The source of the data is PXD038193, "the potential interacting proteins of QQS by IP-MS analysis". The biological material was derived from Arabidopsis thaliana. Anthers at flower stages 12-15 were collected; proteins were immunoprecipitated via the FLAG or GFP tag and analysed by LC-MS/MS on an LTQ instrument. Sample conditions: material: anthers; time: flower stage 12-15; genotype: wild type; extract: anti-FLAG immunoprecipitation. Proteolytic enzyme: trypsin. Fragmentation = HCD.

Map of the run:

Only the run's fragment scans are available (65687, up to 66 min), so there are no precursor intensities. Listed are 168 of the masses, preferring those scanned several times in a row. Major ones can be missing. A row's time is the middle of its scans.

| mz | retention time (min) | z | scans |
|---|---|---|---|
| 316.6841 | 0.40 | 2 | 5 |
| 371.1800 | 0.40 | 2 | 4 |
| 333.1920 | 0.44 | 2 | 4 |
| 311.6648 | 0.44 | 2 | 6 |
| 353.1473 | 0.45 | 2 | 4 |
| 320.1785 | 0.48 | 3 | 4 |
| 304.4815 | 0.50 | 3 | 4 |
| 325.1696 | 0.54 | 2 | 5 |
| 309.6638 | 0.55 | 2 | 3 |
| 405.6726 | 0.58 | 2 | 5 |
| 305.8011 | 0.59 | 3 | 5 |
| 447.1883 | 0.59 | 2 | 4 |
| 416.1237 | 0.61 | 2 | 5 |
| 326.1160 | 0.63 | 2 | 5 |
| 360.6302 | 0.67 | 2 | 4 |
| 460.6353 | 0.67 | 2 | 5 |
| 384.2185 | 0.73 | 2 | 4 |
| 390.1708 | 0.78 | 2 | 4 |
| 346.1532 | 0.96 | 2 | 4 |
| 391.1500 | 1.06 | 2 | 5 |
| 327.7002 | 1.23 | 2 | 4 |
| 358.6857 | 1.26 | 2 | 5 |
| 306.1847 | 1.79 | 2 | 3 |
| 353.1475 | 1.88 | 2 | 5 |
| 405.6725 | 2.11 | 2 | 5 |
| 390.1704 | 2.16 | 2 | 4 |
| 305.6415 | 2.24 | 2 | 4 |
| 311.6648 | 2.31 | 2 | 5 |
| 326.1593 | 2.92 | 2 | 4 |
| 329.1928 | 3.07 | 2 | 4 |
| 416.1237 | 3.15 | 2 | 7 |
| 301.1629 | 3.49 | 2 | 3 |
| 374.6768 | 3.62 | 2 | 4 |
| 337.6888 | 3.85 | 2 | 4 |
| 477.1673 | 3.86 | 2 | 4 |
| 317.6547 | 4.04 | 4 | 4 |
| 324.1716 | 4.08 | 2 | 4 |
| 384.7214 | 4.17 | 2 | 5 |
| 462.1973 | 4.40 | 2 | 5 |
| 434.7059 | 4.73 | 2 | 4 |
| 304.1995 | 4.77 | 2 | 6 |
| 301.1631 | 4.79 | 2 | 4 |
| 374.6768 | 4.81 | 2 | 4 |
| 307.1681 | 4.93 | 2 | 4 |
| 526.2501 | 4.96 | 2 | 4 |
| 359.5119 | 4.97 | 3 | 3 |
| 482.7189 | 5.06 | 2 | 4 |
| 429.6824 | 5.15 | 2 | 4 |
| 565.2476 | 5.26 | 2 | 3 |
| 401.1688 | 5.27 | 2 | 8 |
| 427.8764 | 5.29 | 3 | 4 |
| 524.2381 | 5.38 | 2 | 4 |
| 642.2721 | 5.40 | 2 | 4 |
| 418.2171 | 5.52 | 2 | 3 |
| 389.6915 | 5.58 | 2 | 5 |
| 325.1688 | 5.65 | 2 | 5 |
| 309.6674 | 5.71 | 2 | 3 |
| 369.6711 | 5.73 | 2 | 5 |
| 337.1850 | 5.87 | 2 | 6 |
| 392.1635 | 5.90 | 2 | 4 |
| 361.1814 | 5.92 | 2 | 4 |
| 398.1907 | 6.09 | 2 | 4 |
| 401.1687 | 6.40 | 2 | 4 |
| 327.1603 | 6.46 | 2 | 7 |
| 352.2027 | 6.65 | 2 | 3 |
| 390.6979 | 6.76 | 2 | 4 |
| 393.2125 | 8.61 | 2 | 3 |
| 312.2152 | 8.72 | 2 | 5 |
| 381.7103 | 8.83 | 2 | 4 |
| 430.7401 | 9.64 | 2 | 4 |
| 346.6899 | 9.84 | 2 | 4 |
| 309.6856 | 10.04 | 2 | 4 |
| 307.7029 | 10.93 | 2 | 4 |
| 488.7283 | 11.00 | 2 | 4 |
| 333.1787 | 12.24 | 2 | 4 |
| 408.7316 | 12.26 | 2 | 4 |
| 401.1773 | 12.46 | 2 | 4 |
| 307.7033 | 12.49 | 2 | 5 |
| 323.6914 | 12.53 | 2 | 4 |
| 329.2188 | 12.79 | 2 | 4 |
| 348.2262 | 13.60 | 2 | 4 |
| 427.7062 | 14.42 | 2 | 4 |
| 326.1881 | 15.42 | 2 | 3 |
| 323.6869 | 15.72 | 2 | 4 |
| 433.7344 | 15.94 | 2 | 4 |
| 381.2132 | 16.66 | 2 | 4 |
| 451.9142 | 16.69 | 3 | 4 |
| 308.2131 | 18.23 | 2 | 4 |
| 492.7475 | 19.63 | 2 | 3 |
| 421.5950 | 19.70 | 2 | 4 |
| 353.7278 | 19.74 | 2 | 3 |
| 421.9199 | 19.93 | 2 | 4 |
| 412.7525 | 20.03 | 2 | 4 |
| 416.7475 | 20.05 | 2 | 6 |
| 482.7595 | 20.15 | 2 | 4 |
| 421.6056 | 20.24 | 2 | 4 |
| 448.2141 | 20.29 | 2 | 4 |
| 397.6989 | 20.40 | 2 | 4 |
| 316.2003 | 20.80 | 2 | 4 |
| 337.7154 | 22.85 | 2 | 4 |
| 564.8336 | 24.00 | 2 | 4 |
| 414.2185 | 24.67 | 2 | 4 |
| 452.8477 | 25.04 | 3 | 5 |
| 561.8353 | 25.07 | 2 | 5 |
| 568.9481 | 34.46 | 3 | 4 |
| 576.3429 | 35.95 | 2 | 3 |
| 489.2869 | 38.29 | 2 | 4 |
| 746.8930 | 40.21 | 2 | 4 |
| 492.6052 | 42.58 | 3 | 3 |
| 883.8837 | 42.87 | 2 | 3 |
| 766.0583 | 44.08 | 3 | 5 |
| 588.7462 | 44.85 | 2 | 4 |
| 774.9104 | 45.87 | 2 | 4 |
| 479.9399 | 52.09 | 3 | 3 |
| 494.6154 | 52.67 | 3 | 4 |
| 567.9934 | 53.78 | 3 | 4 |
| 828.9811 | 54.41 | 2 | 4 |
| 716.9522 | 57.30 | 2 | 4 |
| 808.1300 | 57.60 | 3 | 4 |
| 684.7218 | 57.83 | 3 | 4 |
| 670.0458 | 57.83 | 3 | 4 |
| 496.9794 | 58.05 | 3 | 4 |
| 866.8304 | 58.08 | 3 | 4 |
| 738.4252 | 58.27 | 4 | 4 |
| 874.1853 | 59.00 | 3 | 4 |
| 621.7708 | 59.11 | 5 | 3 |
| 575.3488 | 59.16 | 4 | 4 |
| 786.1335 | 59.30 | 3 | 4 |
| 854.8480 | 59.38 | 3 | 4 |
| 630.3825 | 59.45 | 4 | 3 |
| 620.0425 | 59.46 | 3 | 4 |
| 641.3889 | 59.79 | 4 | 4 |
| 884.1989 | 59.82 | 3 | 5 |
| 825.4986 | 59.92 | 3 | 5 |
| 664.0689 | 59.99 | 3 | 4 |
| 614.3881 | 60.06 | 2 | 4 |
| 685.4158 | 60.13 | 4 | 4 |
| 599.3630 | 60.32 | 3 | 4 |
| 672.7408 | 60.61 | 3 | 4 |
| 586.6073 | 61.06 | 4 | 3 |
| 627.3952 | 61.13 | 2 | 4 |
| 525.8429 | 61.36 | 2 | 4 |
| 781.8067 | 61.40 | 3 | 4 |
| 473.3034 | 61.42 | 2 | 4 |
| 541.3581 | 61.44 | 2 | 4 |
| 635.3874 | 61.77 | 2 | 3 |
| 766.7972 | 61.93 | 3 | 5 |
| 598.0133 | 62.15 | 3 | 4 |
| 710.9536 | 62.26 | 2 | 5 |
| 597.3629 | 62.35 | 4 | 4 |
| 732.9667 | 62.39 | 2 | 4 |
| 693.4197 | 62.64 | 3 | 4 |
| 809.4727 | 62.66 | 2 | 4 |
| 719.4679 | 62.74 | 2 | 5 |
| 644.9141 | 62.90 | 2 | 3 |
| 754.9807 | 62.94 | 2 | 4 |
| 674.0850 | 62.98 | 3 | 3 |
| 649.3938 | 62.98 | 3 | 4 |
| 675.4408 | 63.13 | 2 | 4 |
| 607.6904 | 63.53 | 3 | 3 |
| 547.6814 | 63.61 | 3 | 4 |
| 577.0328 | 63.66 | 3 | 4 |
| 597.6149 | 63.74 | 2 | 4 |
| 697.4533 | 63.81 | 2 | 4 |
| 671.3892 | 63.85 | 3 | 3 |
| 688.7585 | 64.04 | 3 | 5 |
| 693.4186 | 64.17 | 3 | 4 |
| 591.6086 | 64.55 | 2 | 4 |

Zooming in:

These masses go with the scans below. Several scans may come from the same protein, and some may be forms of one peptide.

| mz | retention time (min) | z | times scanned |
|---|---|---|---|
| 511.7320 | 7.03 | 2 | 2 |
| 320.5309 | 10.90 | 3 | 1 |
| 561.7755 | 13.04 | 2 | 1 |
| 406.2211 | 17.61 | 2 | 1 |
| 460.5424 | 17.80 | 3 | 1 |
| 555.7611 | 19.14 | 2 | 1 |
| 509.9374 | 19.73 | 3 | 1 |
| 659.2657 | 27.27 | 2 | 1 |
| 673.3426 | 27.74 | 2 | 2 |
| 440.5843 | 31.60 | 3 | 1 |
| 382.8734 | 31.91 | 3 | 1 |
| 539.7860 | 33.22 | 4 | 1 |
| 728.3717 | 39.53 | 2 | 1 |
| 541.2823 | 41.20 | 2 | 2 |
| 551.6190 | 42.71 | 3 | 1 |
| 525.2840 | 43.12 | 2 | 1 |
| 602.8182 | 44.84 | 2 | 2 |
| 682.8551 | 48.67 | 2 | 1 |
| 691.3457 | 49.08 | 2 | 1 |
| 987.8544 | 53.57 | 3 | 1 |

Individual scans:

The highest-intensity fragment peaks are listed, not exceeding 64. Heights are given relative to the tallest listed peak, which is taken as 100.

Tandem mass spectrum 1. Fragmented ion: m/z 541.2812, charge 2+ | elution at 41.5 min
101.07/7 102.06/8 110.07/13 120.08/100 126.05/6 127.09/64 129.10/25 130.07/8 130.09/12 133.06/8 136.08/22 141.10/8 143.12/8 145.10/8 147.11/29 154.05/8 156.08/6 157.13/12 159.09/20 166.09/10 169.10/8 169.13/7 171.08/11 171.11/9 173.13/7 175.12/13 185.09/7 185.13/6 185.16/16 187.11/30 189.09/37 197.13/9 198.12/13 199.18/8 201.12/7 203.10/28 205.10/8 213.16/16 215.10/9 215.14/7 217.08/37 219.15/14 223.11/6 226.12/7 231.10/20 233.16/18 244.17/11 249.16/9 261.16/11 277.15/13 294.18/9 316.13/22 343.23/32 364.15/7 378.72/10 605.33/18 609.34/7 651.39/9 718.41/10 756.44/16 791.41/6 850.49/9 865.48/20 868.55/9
Annotated peaks: y1 +K = 147.11; y3 +PV = 343.23; y5 +FD = 605.33; y6 +I = 718.41; y7 +F = 865.48; b2 +SE = 217.08; b3 +F = 364.15; y1-H2O = 129.10; y1-NH3 = 130.09; a2 = 189.09; imm(E) = 102.06; imm(F) = 120.08
Putative IDs:
1) SEFIFDPVK | 0.99
Source protein: Formyltetrahydrofolate deformylase 1, mitochondrial (PURU1, Q93YQ3) (or a close relative)

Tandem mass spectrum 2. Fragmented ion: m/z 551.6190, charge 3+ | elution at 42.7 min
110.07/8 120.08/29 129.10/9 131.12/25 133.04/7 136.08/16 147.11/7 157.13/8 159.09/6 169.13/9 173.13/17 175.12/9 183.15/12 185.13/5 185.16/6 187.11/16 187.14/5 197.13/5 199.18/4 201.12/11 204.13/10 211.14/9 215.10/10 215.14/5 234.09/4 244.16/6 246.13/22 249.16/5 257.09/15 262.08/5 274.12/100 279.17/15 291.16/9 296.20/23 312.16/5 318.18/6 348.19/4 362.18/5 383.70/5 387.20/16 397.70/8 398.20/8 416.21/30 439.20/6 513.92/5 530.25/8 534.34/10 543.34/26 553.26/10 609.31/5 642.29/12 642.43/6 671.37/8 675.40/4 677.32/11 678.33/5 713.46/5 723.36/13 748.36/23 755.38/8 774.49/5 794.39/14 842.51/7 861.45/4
Annotated peaks: y1 +R = 175.12; y5 = 642.29; y6 +I = 755.38; y13³⁺ = 513.92; b2 +LP = 211.14; a2 = 183.15; imm(H) = 110.07; imm(C(cam)) = 133.04
Putative IDs:
1) LPVDITC(+57.02)VISNHER | 0.90
Source protein: Formyltetrahydrofolate deformylase 1, mitochondrial (PURU1, Q93YQ3) (or a close relative)

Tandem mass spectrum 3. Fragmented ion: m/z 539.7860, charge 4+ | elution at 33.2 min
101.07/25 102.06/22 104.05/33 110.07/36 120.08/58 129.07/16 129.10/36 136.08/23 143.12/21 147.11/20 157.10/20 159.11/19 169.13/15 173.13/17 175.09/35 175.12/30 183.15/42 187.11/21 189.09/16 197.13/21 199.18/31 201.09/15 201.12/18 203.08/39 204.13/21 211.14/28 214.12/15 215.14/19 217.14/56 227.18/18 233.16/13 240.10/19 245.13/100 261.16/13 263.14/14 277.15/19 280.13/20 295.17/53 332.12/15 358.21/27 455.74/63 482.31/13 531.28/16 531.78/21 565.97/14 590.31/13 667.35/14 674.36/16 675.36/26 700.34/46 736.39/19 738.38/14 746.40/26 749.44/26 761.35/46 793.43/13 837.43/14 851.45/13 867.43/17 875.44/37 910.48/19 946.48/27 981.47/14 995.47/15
Annotated peaks: y1 +R = 175.12; y6 = 749.44; y12²⁺ = 736.39; b2 +VS = 187.11; b6-H2O = 667.35; a2 = 159.11; imm(Q) = 101.07; imm(E) = 102.06; imm(H) = 110.07
Putative IDs:
1) VSEQQLNQLEHTPQHLVR | 0.60
2) something else | 0.40
Source protein: Importin beta-like SAD2 (SAD2, F4IRR2), if the peptide is right

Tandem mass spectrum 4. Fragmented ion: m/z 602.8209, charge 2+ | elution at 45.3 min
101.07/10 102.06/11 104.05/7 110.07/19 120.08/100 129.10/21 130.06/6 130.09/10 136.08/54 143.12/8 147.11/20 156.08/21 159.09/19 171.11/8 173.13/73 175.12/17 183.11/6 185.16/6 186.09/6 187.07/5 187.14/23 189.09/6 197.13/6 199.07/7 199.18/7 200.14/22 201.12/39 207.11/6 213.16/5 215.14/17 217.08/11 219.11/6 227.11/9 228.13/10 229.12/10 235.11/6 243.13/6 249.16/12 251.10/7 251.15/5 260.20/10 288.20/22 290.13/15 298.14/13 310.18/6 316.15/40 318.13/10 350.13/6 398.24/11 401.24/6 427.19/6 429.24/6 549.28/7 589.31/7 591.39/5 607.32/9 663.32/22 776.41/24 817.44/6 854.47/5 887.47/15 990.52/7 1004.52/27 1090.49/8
Annotated peaks: y1 +R = 175.12; y4 +TLC(+57.02) = 549.28; y5 +N = 663.32; y6 +L = 776.41; y8 +DI = 1004.52; b2 +SI = 201.12; b3 +D = 316.15; b4 +I = 429.24; y2-NH3 = 318.13; b2-H2O = 183.11; b3-H2O = 298.14; a2 = 173.13; a4 = 401.24
Putative IDs:
1) SIDILNTLC(+57.02)R | 0.99
Source protein: Alpha,alpha-trehalose-phosphate synthase [UDP-forming] 6 (TPS6, Q94AH8)

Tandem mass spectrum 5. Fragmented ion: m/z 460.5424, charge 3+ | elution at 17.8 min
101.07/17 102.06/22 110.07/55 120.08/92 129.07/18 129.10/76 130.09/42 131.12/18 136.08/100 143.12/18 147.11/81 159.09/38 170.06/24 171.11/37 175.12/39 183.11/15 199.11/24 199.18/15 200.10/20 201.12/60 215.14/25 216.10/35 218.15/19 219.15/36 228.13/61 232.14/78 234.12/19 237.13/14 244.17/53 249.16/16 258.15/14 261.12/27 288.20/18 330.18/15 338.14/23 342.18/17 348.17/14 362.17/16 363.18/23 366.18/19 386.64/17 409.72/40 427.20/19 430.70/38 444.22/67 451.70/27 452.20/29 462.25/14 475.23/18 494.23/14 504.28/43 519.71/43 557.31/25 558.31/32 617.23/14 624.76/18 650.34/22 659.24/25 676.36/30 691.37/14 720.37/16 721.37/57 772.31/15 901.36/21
Annotated peaks: y1 +K = 147.11; y4 +MSE = 494.23; y6 +YD = 772.31; y7 +E = 901.36; y8²⁺ +H = 519.71; y1-H2O = 129.10; y1-NH3 = 130.09; y2-H2O = 258.15; y10-H2O²⁺ = 624.76; a2 = 215.14; imm(E) = 102.06; imm(H) = 110.07; imm(Y) = 136.08
Putative IDs:
1) LEVHEYDMSEK | 0.98
Source protein: Phosphoinositide phospholipase C 2 (PLC2, Q39033) (or a close relative)

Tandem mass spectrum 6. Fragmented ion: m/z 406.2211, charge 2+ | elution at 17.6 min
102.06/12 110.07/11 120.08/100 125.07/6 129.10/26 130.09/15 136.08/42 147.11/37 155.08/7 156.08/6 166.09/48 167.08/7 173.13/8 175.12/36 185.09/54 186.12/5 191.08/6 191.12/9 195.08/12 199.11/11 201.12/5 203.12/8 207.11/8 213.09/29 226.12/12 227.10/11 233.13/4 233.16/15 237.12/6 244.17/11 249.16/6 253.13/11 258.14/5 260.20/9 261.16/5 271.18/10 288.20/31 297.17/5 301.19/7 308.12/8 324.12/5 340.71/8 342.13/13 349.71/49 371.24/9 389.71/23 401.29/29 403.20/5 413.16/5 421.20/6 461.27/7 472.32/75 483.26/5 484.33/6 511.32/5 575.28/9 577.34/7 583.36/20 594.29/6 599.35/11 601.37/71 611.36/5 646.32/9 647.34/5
Annotated peaks: y1 +R = 175.12; y3 +PV = 371.24; y4 +L = 484.33; y5 +D = 599.35; b2 +DP = 213.09; b2-H2O = 195.08; a2 = 185.09
Putative IDs:
1) DPDLPVR | 0.90
Source protein: Importin beta-like SAD2 (SAD2, F4IRR2)

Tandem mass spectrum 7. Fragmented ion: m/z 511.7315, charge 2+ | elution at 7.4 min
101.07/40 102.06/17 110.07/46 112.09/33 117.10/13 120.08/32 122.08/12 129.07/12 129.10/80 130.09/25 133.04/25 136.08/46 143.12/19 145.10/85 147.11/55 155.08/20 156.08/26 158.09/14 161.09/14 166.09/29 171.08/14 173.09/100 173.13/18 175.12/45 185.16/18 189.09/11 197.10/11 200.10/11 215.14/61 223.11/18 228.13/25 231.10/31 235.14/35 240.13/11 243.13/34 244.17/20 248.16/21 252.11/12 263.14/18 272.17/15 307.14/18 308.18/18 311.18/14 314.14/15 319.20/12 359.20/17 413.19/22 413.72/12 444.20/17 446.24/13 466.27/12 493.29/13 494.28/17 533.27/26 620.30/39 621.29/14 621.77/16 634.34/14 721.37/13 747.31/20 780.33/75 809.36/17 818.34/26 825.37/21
Annotated peaks: y1 +R = 175.12; y3 +PS = 359.20; y4 +S = 446.24; y5 +S = 533.27; y6 +S = 620.30; y7 +C(+57.02) = 780.33; b2 +LE = 243.13; y1-NH3 = 158.09; a2 = 215.14; imm(E) = 102.06; imm(R-NH3) = 112.09; imm(C(cam)) = 133.04
Putative IDs:
1) LEC(+57.02)SSSPSR | 0.99
Source protein: Paired amphipathic helix protein Sin3-like 2 (SNL2, Q9LFQ3)

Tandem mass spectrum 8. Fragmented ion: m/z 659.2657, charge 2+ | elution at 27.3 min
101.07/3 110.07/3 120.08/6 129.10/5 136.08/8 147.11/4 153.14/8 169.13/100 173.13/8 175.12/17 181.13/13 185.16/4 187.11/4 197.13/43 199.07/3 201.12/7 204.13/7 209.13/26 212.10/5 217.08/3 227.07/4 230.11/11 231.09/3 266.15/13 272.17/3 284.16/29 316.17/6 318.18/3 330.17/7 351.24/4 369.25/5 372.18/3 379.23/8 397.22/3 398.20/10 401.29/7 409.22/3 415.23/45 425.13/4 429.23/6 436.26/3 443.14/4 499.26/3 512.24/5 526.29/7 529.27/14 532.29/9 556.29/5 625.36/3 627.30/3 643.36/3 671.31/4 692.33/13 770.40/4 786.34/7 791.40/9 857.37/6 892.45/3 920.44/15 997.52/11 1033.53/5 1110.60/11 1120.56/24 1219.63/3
Annotated peaks: y1 +R = 175.12; y3 +SF = 409.22; y4 +F = 556.29; y5 +D = 671.31; y6 +D = 786.34; y7 +A = 857.37; b2-H2O = 227.07; b4-H2O = 443.14; a2 = 217.08; imm(F) = 120.08
Putative IDs:
1) EDDTADDFSFR | 0.90
Source protein: Protein EMBRYO DEFECTIVE 514 (EMB514, Q8L557)

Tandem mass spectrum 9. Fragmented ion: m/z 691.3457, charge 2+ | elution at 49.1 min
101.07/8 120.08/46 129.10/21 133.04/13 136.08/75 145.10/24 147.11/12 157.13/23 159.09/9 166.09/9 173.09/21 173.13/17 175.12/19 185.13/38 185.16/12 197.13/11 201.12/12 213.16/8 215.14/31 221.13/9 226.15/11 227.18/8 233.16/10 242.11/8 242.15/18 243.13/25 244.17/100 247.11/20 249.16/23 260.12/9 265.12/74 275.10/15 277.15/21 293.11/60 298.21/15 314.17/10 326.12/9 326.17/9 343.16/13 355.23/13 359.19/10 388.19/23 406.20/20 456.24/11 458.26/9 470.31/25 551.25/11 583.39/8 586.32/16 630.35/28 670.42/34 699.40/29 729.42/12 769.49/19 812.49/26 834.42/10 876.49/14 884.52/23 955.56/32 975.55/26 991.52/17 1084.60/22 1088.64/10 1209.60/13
Annotated peaks: y1 +R = 175.12; y5 = 630.35; y6 +V = 729.42; y7 +F = 876.49; y8 +D = 991.52; y10 +SM = 1209.60; b2 +TA = 173.09; b3 +S = 260.12; b3-H2O = 242.11; a2 = 145.10; imm(F) = 120.08
Putative IDs:
1) TASMDFVNELVR | 0.99
Source protein: Importin beta-like SAD2 (SAD2, F4IRR2)
Further peaks fit a co-eluting peptide: EYLYLLQVDPK (2+), giving y1 = 147.11; y2 = 244.17; b2 = 293.11; y3 = 359.19; b3 = 406.20; y4 = 458.26; y5 = 586.32; y6 = 699.40; y7 = 812.49; y8 = 975.55; y9 = 1088.64

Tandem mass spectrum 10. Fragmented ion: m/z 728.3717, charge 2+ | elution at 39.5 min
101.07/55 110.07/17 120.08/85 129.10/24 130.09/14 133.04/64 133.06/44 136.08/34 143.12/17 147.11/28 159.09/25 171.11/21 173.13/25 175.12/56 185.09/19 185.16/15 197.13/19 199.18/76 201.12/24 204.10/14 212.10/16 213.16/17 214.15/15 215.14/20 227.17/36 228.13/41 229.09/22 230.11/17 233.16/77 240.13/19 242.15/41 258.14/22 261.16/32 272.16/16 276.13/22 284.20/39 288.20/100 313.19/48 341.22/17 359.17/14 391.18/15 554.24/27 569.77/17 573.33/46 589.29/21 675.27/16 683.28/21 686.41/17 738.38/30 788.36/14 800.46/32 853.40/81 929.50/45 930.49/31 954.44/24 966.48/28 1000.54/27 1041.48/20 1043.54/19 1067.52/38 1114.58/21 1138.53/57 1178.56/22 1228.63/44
Annotated peaks: y1 +K = 147.11; y3 +DE = 391.18; y4 +Y = 554.24; y5 +E = 683.28; y7 +GL = 853.40; y8 +L = 966.48; y9 +T = 1067.52; b2 +IF = 261.16; y1-H2O = 129.10; y1-NH3 = 130.09; y2-H2O = 258.14; y10-NH3 = 1178.56; y10-H2O²⁺ = 589.29; a2 = 233.16; int(TLG) = 272.16; int(LGL) = 284.20; imm(Q) = 101.07; imm(F) = 120.08; imm(Y) = 136.08
Putative IDs:
1) IFQTLGLEYDEK | 0.99
Source protein: Prohibitin-3, mitochondrial (PHB3, O04331) (or a close relative)

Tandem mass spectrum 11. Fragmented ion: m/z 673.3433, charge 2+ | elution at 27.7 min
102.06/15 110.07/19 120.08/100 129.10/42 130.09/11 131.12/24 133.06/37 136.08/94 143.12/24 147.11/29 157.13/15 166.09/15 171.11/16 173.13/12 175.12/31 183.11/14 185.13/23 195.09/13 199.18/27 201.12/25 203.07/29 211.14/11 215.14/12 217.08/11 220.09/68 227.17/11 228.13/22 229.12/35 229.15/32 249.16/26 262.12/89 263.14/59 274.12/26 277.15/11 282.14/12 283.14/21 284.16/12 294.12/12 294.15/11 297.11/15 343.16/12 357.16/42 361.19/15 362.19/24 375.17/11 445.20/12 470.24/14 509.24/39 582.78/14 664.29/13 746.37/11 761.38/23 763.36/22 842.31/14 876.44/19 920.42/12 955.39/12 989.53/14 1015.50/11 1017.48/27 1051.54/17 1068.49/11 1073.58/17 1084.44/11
Annotated peaks: y1 +R = 175.12; y6 = 664.29; y7 +V = 763.36; y8 +I = 876.44; y9 +L = 989.53; b3 +C(+57.02)PV = 357.16; b4 +L = 470.24
Putative IDs:
1) C(+57.02)PVLIVTGDTDR | 0.90
Source protein: Alpha/beta-Hydrolases superfamily protein (At3g10840, A4IJ41)

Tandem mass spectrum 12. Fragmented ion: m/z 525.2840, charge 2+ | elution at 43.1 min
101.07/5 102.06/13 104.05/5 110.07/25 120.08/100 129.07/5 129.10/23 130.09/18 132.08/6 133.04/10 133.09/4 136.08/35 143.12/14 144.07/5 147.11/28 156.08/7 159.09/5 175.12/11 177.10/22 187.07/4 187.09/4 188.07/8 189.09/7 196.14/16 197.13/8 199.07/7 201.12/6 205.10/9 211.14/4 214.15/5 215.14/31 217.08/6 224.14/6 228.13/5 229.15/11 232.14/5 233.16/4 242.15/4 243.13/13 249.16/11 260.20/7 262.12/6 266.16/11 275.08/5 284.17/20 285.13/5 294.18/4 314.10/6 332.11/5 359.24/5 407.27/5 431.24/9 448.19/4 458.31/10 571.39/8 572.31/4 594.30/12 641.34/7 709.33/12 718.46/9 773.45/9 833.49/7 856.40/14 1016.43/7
Annotated peaks: y1 +R = 175.12; y3 +LA = 359.24; y4 +V = 458.31; y5 +L = 571.39; y6 +F = 718.46; y7 +D = 833.49; b2 +DT = 217.08; b3 +D = 332.11; b2-H2O = 199.07; b3-H2O = 314.10; a2 = 189.09; imm(F) = 120.08
Putative IDs:
1) DTDFLVLAR | 0.99
Source protein: Formyltetrahydrofolate deformylase 1, mitochondrial (PURU1, Q93YQ3)
Further peaks fit a co-eluting peptide: IEGFNC(+57.02)FDYFHK (3+), giving y1 = 147.11; b2 = 243.13; y2 = 284.17; y3 = 431.24; y4 = 594.30; y5 = 709.33; y6 = 856.40; y7 = 1016.43

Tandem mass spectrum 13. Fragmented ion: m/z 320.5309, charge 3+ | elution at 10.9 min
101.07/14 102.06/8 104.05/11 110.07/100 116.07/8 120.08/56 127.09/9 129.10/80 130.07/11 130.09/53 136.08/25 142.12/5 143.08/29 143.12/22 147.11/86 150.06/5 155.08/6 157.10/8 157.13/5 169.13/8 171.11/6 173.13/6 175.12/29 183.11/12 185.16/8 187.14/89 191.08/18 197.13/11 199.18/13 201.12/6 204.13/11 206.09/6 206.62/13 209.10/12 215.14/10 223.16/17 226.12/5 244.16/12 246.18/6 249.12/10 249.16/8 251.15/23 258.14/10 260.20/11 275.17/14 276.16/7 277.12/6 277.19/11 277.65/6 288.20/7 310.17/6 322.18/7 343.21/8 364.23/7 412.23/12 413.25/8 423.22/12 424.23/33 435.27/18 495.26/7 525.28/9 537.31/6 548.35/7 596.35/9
Annotated peaks: y1 +K = 147.11; y2 +G = 204.13; y3 +A = 275.17; y4 +H = 412.23; y4²⁺ = 206.62; y6 +AI = 596.35; b2 +HL = 251.15; b3 +I = 364.23; b4 +A = 435.27; b5 +I = 548.35; b6²⁺ +H = 343.21; y1-H2O = 129.10; y1-NH3 = 130.09; y3-NH3 = 258.14; a2 = 223.16; int(AIH) = 322.18; imm(H) = 110.07
Putative IDs:
1) HLIAIHAGK | 0.99
Source protein: Phosphoinositide phospholipase C 2 (PLC2, Q39033)

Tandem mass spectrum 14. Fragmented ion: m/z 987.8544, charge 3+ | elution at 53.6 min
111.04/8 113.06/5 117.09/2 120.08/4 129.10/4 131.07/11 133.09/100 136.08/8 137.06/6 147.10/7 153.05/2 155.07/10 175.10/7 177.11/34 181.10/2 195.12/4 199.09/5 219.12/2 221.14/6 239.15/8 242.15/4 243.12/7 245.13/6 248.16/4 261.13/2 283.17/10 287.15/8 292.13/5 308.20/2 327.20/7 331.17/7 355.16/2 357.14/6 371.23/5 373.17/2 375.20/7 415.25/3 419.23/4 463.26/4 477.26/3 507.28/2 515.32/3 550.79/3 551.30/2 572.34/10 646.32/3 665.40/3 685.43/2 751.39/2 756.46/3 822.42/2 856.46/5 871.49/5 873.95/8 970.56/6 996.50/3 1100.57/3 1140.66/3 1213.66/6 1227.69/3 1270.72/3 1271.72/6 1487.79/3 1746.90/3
Annotated peaks: none made
Putative IDs: no confident match

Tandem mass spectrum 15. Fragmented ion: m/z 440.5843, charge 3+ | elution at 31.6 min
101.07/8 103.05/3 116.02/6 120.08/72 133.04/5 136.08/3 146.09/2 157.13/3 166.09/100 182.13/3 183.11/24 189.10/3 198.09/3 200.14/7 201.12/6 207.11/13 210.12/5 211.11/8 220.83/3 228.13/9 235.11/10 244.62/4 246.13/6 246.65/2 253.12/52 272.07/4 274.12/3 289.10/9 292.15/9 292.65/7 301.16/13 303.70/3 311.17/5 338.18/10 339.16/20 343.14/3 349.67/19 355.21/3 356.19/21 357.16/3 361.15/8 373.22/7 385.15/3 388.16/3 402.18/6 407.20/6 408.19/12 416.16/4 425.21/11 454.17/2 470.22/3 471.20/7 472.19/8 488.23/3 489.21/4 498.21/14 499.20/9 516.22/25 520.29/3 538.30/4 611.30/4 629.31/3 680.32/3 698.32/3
Annotated peaks: none made
Putative IDs: unidentified

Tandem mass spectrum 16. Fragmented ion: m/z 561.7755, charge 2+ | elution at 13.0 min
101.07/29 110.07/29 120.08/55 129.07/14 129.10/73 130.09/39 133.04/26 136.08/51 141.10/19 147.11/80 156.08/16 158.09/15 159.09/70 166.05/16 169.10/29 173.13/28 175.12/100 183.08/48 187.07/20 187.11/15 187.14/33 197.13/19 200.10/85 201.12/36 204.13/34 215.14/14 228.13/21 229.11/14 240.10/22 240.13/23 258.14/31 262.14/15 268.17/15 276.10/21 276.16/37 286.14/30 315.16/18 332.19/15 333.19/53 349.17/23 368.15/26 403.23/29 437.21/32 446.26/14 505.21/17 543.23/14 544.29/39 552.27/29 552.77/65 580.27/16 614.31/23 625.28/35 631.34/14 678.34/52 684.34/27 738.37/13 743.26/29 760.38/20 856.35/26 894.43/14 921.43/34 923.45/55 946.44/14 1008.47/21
Annotated peaks: y1 +K = 147.11; y2 +D = 262.14; y3 +S = 349.17; y5 +FE = 625.28; y6 +I = 738.37; y1-H2O = 129.10; y1-NH3 = 130.09; b2-NH3 = 240.10; b3-NH3 = 368.15; a1 = 101.07; prec-H2O²⁺ = 552.77; imm(F) = 120.08
Putative IDs:
1) QQQIFESDK | 0.99
Source protein: Importin beta-like SAD2 (SAD2, F4IRR2)

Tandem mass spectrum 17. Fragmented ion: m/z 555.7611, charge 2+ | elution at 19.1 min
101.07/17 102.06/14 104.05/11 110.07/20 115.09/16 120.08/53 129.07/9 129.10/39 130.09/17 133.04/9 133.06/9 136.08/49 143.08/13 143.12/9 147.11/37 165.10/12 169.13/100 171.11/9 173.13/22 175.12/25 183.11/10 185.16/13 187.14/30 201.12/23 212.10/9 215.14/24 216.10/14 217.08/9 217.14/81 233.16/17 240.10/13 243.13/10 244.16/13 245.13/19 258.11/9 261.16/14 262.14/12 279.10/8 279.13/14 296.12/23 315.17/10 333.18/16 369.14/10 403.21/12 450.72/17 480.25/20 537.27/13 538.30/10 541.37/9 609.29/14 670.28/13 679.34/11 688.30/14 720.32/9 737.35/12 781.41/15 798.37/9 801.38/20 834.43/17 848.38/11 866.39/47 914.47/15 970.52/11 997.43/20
Annotated peaks: y1 +K = 147.11; y2 +D = 262.14; y3 +A = 333.18; y4 +F = 480.25; y5 +E = 609.29; y6 +Q = 737.35; y7 +E = 866.39; y8 +M = 997.43; b2 +LM = 245.13; y1-H2O = 129.10; y1-NH3 = 130.09; y3-H2O = 315.17; y6-NH3 = 720.32; y7-H2O = 848.38; a2 = 217.14; imm(Q) = 101.07; imm(E) = 102.06; imm(M) = 104.05; imm(F) = 120.08
Putative IDs:
1) LMEQEFADK | 0.99
Source protein: Gamma-glutamyl peptidase 3 (GGP3, Q9M0A5)

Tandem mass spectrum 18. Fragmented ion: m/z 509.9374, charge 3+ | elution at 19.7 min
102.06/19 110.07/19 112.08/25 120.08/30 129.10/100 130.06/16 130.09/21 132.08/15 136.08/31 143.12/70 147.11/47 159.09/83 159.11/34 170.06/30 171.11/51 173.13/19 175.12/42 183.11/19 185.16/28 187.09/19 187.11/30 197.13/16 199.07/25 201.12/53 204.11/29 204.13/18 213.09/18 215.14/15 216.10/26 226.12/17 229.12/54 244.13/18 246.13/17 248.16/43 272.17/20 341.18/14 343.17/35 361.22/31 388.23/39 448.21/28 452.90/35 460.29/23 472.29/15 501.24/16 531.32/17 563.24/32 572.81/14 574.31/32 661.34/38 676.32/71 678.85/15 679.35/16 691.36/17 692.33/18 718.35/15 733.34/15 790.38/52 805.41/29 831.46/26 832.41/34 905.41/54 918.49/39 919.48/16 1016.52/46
Annotated peaks: y1 +R = 175.12; y3 +VS = 361.22; y4 +V = 460.29; y5 +A = 531.32; y6 +C(+57.02) = 691.36; y9 +PLD = 1016.52; y10²⁺ +K = 572.81; y12²⁺ +PD = 678.85; y12³⁺ = 452.90; b2 +VA = 171.11; a2 = 143.12; y12²⁺ isotope = 679.35
Putative IDs:
1) VAPDKPLDC(+57.02)AVVSR isolated at M+1 | 0.99
Source protein: Calcium-dependent protein kinase 12 (CPK12, Q42396)

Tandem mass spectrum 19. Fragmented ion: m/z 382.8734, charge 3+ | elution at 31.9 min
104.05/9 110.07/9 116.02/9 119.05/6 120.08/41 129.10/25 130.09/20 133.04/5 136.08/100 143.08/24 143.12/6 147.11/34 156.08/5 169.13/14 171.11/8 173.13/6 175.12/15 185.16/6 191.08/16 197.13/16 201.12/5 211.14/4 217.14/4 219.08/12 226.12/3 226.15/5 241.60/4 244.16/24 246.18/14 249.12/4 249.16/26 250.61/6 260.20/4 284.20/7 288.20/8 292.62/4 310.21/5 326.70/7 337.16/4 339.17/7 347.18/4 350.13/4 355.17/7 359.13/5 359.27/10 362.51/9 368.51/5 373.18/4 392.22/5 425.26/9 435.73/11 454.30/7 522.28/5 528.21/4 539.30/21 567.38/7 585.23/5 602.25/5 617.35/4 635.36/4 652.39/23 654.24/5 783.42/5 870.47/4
Annotated peaks: y1 +R = 175.12; y2 +L = 288.20; y3 +H = 425.26; y4 +N = 539.30; y5 +L = 652.39; y5²⁺ = 326.70; y6 +M = 783.42; y6²⁺ = 392.22; y7 +S = 870.47; y7²⁺ = 435.73; y5-NH3 = 635.36; a2 = 249.16; imm(M) = 104.05; imm(H) = 110.07; imm(Y) = 136.08
Putative IDs:
1) YLSMLNHLR | 0.99
Source protein: Probable galacturonosyltransferase 3 (GAUT3, Q0WQD2) (or a close relative)

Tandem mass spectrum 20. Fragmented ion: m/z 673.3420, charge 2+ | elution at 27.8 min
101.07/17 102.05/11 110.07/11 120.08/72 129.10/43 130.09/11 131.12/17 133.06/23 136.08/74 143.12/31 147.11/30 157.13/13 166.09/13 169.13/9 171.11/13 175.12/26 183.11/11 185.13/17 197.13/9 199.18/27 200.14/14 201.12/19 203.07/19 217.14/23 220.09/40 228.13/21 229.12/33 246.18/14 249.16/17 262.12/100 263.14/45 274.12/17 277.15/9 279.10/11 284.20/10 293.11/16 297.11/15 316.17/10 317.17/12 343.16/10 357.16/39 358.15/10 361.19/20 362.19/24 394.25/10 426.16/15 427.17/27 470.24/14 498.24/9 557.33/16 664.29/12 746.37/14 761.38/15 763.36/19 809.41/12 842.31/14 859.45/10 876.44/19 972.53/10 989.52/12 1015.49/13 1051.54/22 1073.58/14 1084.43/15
The same precursor as scan 11 and at about the same time. The peaks in common include that scan's b3, b4, y1, y6, y7, y8 and y9.
Annotated peaks: y1 +R = 175.12; y6 = 664.29; y7 +V = 763.36; y8 +I = 876.44; y9 +L = 989.52; b3 +C(+57.02)PV = 357.16; b4 +L = 470.24
Putative IDs:
1) C(+57.02)PVLIVTGDTDR | 0.90
Source protein: Alpha/beta-Hydrolases superfamily protein (At3g10840, A4IJ41)

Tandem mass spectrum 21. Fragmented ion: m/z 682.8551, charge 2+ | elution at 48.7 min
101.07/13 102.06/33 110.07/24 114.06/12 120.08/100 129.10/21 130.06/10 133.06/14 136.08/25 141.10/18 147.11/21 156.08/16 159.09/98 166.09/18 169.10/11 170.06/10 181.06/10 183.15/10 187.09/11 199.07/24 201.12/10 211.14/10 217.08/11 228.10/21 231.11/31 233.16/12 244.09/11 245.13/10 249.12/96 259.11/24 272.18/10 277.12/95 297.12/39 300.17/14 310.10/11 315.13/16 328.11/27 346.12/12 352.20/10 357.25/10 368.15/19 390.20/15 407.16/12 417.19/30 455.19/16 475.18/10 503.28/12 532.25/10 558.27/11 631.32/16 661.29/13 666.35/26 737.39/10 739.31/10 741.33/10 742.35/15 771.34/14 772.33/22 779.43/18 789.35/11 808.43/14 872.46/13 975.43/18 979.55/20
Annotated peaks: y1 +K = 147.11; y4 +DQL = 503.28; y5 +Y = 666.35; y6 +L = 779.43; y8 +SL = 979.55; b1 +(+42.01)-A = 114.06; b2 +N = 228.10; b3 +S = 315.13; y1-H2O = 129.10; b3-H2O = 297.12; b4-H2O = 368.15; b5-H2O = 455.19; imm(Q) = 101.07; imm(Y) = 136.08
Putative IDs:
1) (+42.01)-ANSASLLYDQLK | 0.99
Source protein: 2-dehydro-3-deoxyphosphooctonate aldolase 2 (KDSA2, Q6NQL4)

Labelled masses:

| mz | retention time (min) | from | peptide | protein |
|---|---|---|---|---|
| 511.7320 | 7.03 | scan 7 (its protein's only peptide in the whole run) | LEC(+57.02)SSSPSR | SNL2 (rests on one peptide) |
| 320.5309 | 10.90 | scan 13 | HLIAIHAGK | PLC2 |
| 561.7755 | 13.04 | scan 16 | QQQIFESDK | SAD2 |
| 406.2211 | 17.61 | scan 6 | DPDLPVR | SAD2 |
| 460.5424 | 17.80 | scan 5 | LEVHEYDMSEK | PLC2 (or a close relative) |
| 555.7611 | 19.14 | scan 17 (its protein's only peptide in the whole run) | LMEQEFADK | GGP3 (rests on one peptide) |
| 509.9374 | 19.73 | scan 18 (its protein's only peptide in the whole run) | VAPDKPLDC(+57.02)AVVSR isolated at M+1 | CPK12 (rests on one peptide) |
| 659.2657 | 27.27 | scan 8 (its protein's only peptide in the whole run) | EDDTADDFSFR | EMB514 (rests on one peptide) |
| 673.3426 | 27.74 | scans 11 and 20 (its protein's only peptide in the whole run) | C(+57.02)PVLIVTGDTDR | Alpha/beta-Hydrolases superfamily protein (A4IJ41) (rests on one peptide) |
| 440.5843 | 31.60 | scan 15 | unassigned | - |
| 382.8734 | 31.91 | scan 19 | YLSMLNHLR | GAUT3 (or a close relative) |
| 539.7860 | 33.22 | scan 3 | VSEQQLNQLEHTPQHLVR (uncertain) | SAD2, if the peptide is right |
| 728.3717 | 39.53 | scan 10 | IFQTLGLEYDEK | PHB3 (or a close relative) |
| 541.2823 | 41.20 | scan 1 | SEFIFDPVK | PURU1 (or a close relative) |
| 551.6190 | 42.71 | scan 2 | LPVDITC(+57.02)VISNHER | PURU1 (or a close relative) |
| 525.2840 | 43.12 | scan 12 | DTDFLVLAR | PURU1 |
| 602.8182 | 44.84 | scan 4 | SIDILNTLC(+57.02)R | TPS6 |
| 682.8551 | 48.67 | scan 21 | (+42.01)-ANSASLLYDQLK | KDSA2 |
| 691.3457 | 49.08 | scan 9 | TASMDFVNELVR | SAD2 |
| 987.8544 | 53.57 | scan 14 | unassigned | - |

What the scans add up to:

- Scans 1, 2 and 12: 3 peptides of Formyltetrahydrofolate deformylase 1, mitochondrial (PURU1, Q93YQ3). These scans cover residues 85-93, 151-164 and 202-210 of its 323 residues. 2 of the peptides could also come from a close relative.
- Scans 5 and 13: 2 peptides of Phosphoinositide phospholipase C 2 (PLC2, Q39033). These scans cover residues 318-326 and 528-538 of its 581 residues. 1 of the peptides could also come from a close relative.
- Scans 6, 9 and 16: 3 peptides of Importin beta-like SAD2 (SAD2, F4IRR2). These scans cover residues 82-90, 392-403 and 515-521 of its 1040 residues. Scan 3 may belong here too.